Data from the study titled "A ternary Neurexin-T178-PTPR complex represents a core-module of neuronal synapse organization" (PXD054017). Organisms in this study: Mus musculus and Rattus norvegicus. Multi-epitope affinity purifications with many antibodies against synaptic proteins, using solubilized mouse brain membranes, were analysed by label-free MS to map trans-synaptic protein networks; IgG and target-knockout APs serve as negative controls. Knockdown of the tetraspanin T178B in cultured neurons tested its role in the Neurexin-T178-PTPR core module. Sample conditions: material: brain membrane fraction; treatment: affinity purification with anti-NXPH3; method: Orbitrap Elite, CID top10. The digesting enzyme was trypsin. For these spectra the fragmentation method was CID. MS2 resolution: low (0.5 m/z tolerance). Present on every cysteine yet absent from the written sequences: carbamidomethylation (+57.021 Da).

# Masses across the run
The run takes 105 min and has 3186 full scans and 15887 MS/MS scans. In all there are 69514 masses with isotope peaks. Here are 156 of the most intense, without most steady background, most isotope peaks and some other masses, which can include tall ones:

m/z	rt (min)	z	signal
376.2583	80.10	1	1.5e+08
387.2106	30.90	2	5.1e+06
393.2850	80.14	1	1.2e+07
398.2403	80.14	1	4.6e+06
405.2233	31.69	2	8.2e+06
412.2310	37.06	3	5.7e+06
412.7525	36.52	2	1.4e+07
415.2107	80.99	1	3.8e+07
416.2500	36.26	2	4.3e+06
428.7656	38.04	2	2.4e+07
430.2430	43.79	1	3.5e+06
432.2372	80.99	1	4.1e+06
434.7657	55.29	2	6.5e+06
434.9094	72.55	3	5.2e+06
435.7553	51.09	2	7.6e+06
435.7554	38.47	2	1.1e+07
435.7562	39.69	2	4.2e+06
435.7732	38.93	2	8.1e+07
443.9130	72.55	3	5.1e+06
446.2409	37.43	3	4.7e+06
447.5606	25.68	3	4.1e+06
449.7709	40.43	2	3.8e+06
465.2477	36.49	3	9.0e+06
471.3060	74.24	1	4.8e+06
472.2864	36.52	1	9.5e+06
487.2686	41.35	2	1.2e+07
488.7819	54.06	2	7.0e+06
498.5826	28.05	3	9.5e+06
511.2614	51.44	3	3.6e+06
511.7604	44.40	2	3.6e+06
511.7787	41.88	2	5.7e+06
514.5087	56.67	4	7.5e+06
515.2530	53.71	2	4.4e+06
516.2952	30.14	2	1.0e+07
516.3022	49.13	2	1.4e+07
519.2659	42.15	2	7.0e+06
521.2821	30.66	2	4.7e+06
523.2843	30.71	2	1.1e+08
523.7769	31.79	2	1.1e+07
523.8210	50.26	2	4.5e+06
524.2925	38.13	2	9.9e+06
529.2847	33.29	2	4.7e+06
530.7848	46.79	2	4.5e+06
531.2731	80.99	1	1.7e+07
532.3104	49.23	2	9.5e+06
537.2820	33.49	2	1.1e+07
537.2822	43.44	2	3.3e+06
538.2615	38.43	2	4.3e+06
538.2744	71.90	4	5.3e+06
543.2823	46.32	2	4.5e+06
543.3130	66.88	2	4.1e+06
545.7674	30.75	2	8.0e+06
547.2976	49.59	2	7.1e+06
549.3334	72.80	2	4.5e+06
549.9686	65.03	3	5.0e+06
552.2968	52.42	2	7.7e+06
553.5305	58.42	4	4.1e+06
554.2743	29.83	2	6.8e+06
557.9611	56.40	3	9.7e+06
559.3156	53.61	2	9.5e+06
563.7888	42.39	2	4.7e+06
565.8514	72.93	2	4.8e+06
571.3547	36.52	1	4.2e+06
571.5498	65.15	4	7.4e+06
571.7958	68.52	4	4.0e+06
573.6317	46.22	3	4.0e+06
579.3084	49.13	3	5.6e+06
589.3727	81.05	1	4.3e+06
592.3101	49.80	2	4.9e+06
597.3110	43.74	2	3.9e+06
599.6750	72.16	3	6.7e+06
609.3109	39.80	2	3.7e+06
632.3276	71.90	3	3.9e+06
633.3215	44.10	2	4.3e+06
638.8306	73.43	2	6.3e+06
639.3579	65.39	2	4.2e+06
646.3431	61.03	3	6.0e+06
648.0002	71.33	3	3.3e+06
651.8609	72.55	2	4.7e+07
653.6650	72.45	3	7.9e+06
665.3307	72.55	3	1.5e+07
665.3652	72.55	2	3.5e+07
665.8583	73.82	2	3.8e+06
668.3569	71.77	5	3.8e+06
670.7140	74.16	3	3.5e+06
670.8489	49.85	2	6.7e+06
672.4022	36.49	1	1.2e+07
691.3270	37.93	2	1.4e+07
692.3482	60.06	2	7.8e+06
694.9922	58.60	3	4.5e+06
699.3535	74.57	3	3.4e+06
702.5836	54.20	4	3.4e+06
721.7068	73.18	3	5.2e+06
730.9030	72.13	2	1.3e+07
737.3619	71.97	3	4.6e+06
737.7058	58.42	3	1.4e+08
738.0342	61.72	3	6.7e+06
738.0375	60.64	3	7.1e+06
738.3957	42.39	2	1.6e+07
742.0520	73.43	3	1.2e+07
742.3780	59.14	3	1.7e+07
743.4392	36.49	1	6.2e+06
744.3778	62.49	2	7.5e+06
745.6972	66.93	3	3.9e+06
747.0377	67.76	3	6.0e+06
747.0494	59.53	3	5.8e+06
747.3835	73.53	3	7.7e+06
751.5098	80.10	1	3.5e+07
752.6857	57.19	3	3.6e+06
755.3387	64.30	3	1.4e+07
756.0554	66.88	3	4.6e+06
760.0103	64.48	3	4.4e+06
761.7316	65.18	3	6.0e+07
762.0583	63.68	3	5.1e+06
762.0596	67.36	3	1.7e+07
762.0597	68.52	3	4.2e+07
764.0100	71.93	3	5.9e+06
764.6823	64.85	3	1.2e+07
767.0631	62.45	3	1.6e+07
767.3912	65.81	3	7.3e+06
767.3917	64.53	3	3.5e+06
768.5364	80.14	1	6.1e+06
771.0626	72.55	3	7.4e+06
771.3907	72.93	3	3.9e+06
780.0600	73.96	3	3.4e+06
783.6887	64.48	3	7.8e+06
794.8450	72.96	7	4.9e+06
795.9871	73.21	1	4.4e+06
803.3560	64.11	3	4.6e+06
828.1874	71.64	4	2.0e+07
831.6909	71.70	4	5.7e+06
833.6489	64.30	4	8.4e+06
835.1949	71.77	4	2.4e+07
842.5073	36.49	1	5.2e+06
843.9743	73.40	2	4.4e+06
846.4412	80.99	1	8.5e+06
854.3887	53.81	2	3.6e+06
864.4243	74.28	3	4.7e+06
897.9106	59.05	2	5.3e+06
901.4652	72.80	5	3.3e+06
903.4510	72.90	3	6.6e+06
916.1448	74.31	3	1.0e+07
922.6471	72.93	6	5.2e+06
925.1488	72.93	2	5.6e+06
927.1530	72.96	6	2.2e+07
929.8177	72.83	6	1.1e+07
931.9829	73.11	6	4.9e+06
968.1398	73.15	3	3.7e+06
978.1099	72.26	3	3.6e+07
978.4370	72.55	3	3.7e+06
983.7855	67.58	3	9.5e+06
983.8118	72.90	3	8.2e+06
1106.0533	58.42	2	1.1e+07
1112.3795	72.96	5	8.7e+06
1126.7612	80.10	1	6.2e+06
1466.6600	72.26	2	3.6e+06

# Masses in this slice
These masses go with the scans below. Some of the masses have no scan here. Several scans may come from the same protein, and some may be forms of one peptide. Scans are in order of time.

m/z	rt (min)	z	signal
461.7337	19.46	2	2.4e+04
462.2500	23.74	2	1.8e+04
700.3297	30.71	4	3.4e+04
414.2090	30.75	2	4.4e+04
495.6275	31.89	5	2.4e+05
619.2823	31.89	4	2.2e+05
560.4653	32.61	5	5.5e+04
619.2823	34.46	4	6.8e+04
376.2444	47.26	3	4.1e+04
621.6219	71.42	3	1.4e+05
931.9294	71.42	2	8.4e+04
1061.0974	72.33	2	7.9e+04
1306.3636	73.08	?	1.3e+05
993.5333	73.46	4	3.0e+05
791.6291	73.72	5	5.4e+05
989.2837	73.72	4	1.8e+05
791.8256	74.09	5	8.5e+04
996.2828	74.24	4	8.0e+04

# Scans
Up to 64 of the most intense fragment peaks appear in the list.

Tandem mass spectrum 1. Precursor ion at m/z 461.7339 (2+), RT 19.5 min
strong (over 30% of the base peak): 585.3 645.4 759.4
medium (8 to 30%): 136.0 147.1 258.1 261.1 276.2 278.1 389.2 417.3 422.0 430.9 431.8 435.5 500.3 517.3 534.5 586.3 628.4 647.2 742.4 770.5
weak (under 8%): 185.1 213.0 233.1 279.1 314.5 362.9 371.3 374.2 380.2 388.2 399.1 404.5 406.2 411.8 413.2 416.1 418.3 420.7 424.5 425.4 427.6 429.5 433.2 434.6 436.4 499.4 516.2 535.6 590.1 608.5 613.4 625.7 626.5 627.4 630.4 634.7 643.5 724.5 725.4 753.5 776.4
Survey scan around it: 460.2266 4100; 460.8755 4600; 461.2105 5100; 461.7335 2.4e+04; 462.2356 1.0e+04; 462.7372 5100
Fragment ions: 147.1: y1 +K | 276.2: y2 +E | 389.2: y3 +L | 517.3: y4 +Q | 645.4: y5 +Q | 759.4: y6 +N | 278.1: b2 +YN | 406.2: b3 +Q | 647.2: b5 +QL | 776.4: b6 +E | 258.1: y2-H2O | 499.4: y4-H2O | 500.3: y4-NH3 | 627.4: y5-H2O | 628.4: y5-NH3 | 742.4: y6-NH3 | 261.1: b2-NH3 | 388.2: b3-H2O | 516.2: b4-H2O | 630.4: b5-NH3
Match: YNQQLEK
Match confidence: 0.99
Source protein: ERC protein 2 (Erc2, Q6PH08)

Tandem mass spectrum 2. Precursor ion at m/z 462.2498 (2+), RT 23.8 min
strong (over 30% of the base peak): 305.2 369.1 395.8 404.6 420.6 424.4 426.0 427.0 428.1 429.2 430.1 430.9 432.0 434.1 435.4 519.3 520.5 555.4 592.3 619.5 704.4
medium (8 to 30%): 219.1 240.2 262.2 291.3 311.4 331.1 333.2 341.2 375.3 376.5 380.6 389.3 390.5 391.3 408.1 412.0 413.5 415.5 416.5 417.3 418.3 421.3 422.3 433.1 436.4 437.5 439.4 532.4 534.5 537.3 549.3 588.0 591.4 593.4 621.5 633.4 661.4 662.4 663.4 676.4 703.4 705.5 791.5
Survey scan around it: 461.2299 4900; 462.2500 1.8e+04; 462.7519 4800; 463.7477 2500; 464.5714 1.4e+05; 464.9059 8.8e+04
Fragment ions: -
Match: unassigned

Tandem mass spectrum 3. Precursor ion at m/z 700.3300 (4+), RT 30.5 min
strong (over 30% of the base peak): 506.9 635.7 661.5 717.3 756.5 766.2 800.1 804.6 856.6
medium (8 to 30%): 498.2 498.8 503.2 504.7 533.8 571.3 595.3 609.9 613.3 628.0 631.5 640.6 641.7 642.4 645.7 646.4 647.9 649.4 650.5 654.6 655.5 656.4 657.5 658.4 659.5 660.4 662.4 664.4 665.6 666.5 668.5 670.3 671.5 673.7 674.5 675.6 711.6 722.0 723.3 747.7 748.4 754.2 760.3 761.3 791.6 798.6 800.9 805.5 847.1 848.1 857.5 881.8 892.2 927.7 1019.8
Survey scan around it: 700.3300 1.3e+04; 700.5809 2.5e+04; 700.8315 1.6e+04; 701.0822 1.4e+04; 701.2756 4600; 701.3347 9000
Fragment ions: 756.5: y13++ | 800.1: y14++ +S | 856.6: y15++ +L | 892.2: y16++ +A | 927.7: y17++ +A | 1019.8: y19++ +PS | 766.2: y21+++ +EE | 804.6: y22+++ +D | 503.2: b5 | 761.3: b7 +EE
Match: GSDKDEEPSAALSHGQGYRPCGRPAR
Match confidence: 0.99
Source protein: Seipin (Bscl2, A0A0R4J225)

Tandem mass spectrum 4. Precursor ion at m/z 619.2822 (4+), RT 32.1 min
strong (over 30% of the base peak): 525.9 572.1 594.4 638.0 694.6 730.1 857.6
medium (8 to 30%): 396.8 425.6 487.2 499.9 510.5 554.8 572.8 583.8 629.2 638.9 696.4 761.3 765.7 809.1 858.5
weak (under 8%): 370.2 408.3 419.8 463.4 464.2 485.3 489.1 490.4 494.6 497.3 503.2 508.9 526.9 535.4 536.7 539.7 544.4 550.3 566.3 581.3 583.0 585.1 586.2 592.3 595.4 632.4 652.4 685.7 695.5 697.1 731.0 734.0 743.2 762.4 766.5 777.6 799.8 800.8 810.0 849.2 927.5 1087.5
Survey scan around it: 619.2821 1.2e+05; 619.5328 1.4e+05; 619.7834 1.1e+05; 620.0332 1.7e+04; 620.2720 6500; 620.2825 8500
Compared with scan 3, the neutral mass is about 324.19 Da lighter. The peaks in common include scan 3's b5 and b7. Moved by the same mass, divided by the ion's charge: that scan's y13++ to 594.4 (y10++ here), y14++ to 638.0 (y11++ here), y15++ to 694.6 (y12++ here), y16++ to 730.1 (y13++ here), y17++ to 765.7 (y14++ here).
Fragment ions: 525.9: y9++ | 594.4: y10++ +H | 638.0: y11++ +S | 425.6: y11+++ | 694.6: y12++ +L | 730.1: y13++ +A | 487.2: y13+++ | 765.7: y14++ +A | 809.1: y15++ +S | 857.6: y16++ +P | 572.1: y16+++ | 696.4: y19+++ +DEE | 503.2: b5 | 761.3: b7 +EE | 1087.5: b11 | 544.4: b11++ | 370.2: b4-H2O | 629.2: y11-NH3++ or y11-H2O++ | 762.4: b7 isotope
Match: GSDKDEEPSAALSHGQGYRPCGR
Match confidence: 0.99
Source protein: Seipin (Bscl2, A0A0R4J225)

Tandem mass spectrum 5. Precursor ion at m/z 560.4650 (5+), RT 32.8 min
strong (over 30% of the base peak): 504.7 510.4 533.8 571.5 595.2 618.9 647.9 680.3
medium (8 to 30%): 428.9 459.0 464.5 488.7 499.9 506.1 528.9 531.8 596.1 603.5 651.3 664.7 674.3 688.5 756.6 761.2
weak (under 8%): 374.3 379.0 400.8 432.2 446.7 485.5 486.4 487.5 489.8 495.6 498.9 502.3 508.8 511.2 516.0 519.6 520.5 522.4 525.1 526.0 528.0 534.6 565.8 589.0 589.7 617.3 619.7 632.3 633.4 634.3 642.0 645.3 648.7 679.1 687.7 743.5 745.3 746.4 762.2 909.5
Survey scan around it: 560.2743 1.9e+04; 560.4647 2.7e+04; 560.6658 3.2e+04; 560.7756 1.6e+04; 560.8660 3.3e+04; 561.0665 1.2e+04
Against scan 4, this peptide measures about 324.19 Da heavier. Shared peaks include scan 4's b7. Moved by the same mass, divided by the ion's charge: scan 4's y10++ to 756.6 (y13++ here), y11+++ to 533.8 (y14+++ here), y16+++ to 680.3 (y19+++ here).
Fragment ions: 756.6: y13++ | 504.7: y13+++ | 533.8: y14+++ +S | 571.5: y15+++ +L | 618.9: y17+++ +AA | 647.9: y18+++ +S | 680.3: y19+++ +P | 632.3: b6 | 761.2: b7 +E | 595.2: y16+++ or y10++ | 762.2: b7 isotope
Match: GSDKDEEPSAALSHGQGYRPCGRPAR
Match confidence: 0.90
Source protein: Seipin (Bscl2, A0A0R4J225)

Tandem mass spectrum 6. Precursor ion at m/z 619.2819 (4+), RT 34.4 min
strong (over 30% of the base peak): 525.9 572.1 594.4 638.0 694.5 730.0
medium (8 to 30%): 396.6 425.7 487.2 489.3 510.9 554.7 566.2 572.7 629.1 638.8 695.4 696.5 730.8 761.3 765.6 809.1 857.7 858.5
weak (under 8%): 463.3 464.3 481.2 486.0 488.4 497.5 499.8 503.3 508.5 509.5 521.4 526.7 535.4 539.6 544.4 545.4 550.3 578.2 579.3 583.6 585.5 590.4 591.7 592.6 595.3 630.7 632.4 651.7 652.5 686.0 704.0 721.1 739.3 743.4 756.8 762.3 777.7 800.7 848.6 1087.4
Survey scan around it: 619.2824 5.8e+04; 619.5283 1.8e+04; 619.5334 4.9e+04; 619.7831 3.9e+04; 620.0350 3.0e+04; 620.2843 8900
The same precursor as scan 4, but 2 min later. Shared peaks include that scan's y11+++, y12++, y13++, y13+++, y14++, y15++, y16++ and y16+++.
Fragment ions: 489.3: y4 | 525.9: y9++ | 594.4: y10++ +H | 638.0: y11++ +S | 425.7: y11+++ | 694.5: y12++ +L | 730.0: y13++ +A | 487.2: y13+++ | 765.6: y14++ +A | 510.9: y14+++ | 809.1: y15++ +S | 857.7: y16++ +P | 572.1: y16+++ | 503.3: b5 | 632.4: b6 +E | 761.3: b7 +E | 1087.4: b11 | 544.4: b11++ | 762.3: b7 isotope
Match: GSDKDEEPSAALSHGQGYRPCGR
Match confidence: 0.99
Source protein: Seipin (Bscl2, A0A0R4J225)

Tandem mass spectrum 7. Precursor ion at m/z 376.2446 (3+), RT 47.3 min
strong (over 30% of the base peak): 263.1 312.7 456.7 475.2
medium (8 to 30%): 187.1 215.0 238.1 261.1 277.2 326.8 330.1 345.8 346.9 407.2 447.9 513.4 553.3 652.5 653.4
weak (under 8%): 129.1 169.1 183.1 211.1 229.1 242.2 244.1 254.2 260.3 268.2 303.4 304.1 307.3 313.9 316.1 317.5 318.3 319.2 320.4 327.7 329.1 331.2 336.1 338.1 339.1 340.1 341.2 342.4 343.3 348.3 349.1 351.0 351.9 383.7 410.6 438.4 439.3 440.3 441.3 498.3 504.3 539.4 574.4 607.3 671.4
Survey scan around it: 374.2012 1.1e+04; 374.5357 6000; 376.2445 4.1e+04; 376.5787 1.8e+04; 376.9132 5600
Fragment ions: 261.1: y2 +NK | 475.2: y4 +TI | 238.1: y4++ | 671.4: y6 +PV | 456.7: y8++ +KL | 513.4: y9++ +L | 215.0: b2 +TL | 553.3: b5 +KLP | 277.2: b5++ | 652.5: b6 +V | 326.8: b6++ | 129.1: y1-H2O | 244.1: y2-NH3 | 447.9: y8-H2O++ | 187.1: a2
Match: TLKLPVTINK
Match confidence: 0.99
Source protein: AP-2 complex subunit alpha-1 (Ap2a1, P17426)

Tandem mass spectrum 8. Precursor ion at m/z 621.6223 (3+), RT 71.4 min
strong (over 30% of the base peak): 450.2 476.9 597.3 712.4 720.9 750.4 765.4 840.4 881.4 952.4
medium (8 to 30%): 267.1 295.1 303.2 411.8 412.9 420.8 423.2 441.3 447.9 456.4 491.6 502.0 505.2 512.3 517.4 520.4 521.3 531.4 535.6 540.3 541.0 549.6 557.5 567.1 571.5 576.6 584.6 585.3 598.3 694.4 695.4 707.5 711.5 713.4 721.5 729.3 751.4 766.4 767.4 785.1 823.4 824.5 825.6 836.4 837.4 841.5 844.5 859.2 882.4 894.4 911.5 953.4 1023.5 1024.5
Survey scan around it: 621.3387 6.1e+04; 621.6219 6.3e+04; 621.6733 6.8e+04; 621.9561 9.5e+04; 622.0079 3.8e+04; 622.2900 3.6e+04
Fragment ions: 303.2: y2 +QR | 450.2: y3 +F | 597.3: y4 +F | 712.4: y5 +D | 840.4: y6 +Q | 911.5: y7 +A | 456.4: y7++ | 557.5: y9++ +MA | 720.9: y12++ +PTE | 785.1: y13++ +Q | 295.1: b2 +FF | 423.2: b3 +Q | 750.4: b6 +PTE | 881.4: b7 +M | 441.3: b7++ | 952.4: b8 +A | 476.9: b8++ | 1023.5: b9 +A | 512.3: b9++ | 576.6: b10++ +Q | 707.5: b12++ +DF | 694.4: y5-H2O | 823.4: y6-NH3 | 267.1: a2 | 598.3: y4 isotope | 713.4: y5 isotope | 751.4: b6 isotope | 841.5: y6 isotope | 882.4: b7 isotope | 953.4: b8 isotope | 1024.5: b9 isotope
Match: FFQPTEMAAQDFFQR
Match confidence: 0.99
Source protein: AP-2 complex subunit alpha-1 (Ap2a1, P17426)

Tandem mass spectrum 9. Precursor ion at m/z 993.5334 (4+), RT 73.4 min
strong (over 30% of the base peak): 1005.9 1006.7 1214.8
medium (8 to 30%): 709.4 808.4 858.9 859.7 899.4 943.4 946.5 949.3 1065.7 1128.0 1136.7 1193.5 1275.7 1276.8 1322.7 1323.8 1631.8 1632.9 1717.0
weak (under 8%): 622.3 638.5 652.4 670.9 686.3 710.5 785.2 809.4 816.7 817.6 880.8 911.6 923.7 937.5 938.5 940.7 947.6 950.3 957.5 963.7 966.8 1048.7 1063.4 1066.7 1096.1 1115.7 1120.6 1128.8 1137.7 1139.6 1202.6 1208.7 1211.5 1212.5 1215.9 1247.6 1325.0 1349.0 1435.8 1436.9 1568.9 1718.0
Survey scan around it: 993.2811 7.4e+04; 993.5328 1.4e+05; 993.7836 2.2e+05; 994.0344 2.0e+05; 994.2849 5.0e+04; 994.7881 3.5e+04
Fragment ions: 652.4: y6 | 709.4: y7 +G | 808.4: y8 +V | 937.5: y9 +E | 1065.7: y10 +Q | 1136.7: y11 +A | 1322.7: y12 +W | 1435.8: y13 +L | 1717.0: y16 +PAL | 858.9: y16++ | 1005.9: y19++ +PPV | 899.4: y25+++ | 1214.8: y35+++ | 911.6: b9 | 1275.7: b13 | 638.5: b13++ | 1128.0: b22++ | 1631.8: b31++ | 1048.7: y10-NH3 | 710.5: y7 isotope | 809.4: y8 isotope | 938.5: y9 isotope | 1066.7: y10 isotope | 1137.7: y11 isotope | 1276.8: b13 isotope | 1323.8: y12 isotope | 1436.9: y13 isotope | 1718.0: y16 isotope
Match: NSKPEAGARPPAVPIM(ox)VNDPPVPALLWAQEVGHVLAGR at M+1
Match confidence: 0.90
Other possibilities: NSKPEAGARPPAVPIM(ox)VN(deam)DPPVPALLWAQEVGHVLAGR (prob. 0.10)
Source protein: Seipin (Bscl2, A0A0R4J225)

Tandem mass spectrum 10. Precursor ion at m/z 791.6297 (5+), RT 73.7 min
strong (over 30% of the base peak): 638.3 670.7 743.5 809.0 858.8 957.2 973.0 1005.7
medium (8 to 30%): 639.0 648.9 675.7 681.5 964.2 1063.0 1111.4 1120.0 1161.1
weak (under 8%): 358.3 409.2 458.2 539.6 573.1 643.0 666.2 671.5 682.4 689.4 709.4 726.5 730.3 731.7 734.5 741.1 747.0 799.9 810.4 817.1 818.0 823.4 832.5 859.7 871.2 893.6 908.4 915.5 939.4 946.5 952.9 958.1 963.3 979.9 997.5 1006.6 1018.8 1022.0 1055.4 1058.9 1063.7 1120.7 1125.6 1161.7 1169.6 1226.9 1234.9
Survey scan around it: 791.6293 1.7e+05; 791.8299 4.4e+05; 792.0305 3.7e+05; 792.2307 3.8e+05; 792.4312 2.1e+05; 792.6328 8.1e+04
Fragment ions: 957.2: y18++ | 1005.7: y19++ +P | 670.7: y19+++ | 1063.0: y20++ +D | 1169.6: y22++ +VN | 638.3: b13++ | 743.5: b15++ +PI | 809.0: b16++ +M | 858.8: b17++ +V | 973.0: b19++ +ND | 681.5: b20+++ +P | 409.2: b4-H2O | 893.6: b9-H2O | 675.7: b20-H2O+++ or b20-NH3+++ | 964.2: b19-H2O++ or b28+++ | 1120.0: y21++ or b22++ | 1161.1: y22-H2O++ or y22-NH3++
Match: NSKPEAGARPPAVPIMVNDPPVPALLWAQEVGHVLAGR
Match confidence: 0.90
Source protein: Seipin (Bscl2, A0A0R4J225)

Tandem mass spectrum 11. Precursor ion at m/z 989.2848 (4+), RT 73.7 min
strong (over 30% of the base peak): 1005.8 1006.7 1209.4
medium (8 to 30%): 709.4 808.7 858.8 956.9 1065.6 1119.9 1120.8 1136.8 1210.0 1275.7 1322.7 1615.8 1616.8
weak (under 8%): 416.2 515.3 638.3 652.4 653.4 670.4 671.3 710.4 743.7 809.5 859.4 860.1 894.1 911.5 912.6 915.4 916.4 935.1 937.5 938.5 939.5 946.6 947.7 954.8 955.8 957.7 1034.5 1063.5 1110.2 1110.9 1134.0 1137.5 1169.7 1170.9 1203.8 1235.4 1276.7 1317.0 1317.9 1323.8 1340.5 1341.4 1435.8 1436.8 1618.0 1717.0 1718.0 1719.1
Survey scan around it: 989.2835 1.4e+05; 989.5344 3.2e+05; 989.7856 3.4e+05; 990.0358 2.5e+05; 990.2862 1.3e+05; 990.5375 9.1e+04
Same neutral mass as scan 10, in a different charge state and at about the same time. Shared peaks include that scan's b13++, y18++, y19++ and y22++.
Fragment ions: 416.2: y4 | 515.3: y5 +V | 652.4: y6 +H | 709.4: y7 +G | 808.7: y8 +V | 937.5: y9 +E | 1065.6: y10 +Q | 1136.8: y11 +A | 1322.7: y12 +W | 1435.8: y13 +L | 1717.0: y16 +PAL | 956.9: y18++ +PV | 1005.8: y19++ +P | 1169.7: y22++ +VND | 1235.4: y23++ +M | 1209.4: y35+++ | 911.5: b9 | 1275.7: b13 | 638.3: b13++ | 1203.8: b24++ | 858.8: b17++ or y16++ | 1119.9: b22++ or y21++ | 710.4: y7 isotope | 938.5: y9 isotope | 1276.7: b13 isotope | 1323.8: y12 isotope | 1436.8: y13 isotope | 1718.0: y16 isotope
Match: NSKPEAGARPPAVPIMVNDPPVPALLWAQEVGHVLAGR
Match confidence: 0.99
Source protein: Seipin (Bscl2, A0A0R4J225)

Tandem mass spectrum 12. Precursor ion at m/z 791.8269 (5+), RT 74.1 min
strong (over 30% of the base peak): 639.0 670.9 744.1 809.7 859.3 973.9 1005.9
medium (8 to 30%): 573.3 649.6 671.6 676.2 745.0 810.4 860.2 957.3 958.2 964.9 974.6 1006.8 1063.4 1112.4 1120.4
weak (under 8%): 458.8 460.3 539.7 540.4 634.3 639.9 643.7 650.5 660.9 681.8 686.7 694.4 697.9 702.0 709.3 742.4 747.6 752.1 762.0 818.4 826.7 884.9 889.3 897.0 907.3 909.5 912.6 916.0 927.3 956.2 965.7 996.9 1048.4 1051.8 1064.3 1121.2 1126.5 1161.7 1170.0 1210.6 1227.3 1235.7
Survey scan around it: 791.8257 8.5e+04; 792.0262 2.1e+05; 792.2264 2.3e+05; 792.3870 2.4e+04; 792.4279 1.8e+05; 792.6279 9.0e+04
Against scan 10, this peptide measures about 0.99 Da heavier. The peaks in common include scan 10's y18++, y19++, y19+++ and y20++.
Fragment ions: 957.3: y18++ | 1005.9: y19++ +P | 670.9: y19+++ | 1063.4: y20++ +D | 912.6: b9 | 639.0: b13++ | 744.1: b15++ +PI | 809.7: b16++ +M | 973.9: b19++ +VND | 649.6: b19+++ | 859.3: b17++ or y16++ | 1120.4: y21++ or b22++
Match: N(deam)SKPEAGARPPAVPIMVNDPPVPALLWAQEVGHVLAGR
Match confidence: 0.70
Other possibilities: NSKPEAGARPPAVPIMVN(deam)DPPVPALLWAQEVGHVLAGR (prob. 0.05)
Source protein: Seipin (Bscl2, A0A0R4J225), if the peptide is right

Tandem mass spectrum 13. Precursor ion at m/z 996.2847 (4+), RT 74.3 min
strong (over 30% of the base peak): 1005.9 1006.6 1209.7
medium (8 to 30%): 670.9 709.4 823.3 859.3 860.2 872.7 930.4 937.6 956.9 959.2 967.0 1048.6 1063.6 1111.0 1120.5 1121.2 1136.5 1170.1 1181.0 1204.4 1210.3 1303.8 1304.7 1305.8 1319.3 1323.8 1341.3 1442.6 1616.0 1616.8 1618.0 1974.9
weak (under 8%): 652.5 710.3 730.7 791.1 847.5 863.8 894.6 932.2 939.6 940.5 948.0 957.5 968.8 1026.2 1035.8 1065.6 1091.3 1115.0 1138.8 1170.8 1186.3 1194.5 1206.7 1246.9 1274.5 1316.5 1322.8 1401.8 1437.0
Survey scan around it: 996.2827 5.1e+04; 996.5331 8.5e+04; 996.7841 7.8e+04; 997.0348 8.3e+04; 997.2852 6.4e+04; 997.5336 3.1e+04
Fragment ions: 709.4: y7 | 937.6: y9 +EV | 1065.6: y10 +Q | 1136.5: y11 +A | 1322.8: y12 +W | 859.3: y16++ | 1005.9: y19++ +PPV | 670.9: y19+++ | 1120.5: y21++ +ND | 1170.1: y22++ +V | 939.6: b9 | 1204.4: b12 +PPA | 1303.8: b13 +V | 823.3: b16++ +PIM | 872.7: b17++ +V | 1035.8: b20++ +NDP | 1274.5: b25++ | 1048.6: y10-NH3 | 1304.7: y12-H2O | 1111.0: b32+++ or y21-H2O++ | 1305.8: y12-H2O isotope
Match: NSK(fo)PEAGARPPAVPIMVNDPPVPALLWAQEVGHVLAGR
Match confidence: 0.15
Other possibilities: (fo)-NSKPEAGARPPAVPIMVNDPPVPALLWAQEVGHVLAGR (prob. 0.15); NS(fo)KPEAGARPPAVPIMVNDPPVPALLWAQEVGHVLAGR (prob. 0.10)
Source protein: Seipin (Bscl2, A0A0R4J225), if the peptide is right

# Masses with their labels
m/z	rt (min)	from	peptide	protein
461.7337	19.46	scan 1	YNQQLEK	Erc2
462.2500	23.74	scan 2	not assigned	-
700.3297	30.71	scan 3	GSDKDEEPSAALSHGQGYRPCGRPAR	Bscl2
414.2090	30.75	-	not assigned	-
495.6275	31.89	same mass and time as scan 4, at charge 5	GSDKDEEPSAALSHGQGYRPCGR	Bscl2
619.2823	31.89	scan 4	GSDKDEEPSAALSHGQGYRPCGR	Bscl2
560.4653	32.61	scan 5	GSDKDEEPSAALSHGQGYRPCGRPAR	Bscl2
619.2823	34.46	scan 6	GSDKDEEPSAALSHGQGYRPCGR	Bscl2
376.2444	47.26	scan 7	TLKLPVTINK	Ap2a1
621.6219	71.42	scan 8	FFQPTEMAAQDFFQR	Ap2a1
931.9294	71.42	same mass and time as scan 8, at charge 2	FFQPTEMAAQDFFQR	Ap2a1
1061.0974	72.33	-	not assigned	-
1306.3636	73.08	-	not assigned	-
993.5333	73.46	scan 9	NSKPEAGARPPAVPIM(ox)VNDPPVPALLWAQEVGHVLAGR at M+1	Bscl2
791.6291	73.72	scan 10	NSKPEAGARPPAVPIMVNDPPVPALLWAQEVGHVLAGR	Bscl2
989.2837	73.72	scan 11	NSKPEAGARPPAVPIMVNDPPVPALLWAQEVGHVLAGR	Bscl2
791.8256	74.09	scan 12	N(deam)SKPEAGARPPAVPIMVNDPPVPALLWAQEVGHVLAGR (uncertain)	Bscl2, if the peptide is right
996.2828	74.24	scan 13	NSK(fo)PEAGARPPAVPIMVNDPPVPALLWAQEVGHVLAGR (only a guess)	Bscl2, if the peptide is right

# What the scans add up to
- Scans 3, 4, 5, 6, 9, 10 and 11: 3 peptides of Seipin (Bscl2, A0A0R4J225). These scans cover residues 20-83 of its 443 residues. Scans 12 and 13 may belong here too.
- Scans 7 and 8: 2 peptides of AP-2 complex subunit alpha-1 (Ap2a1, P17426). These scans cover residues 854-878 of its 977 residues.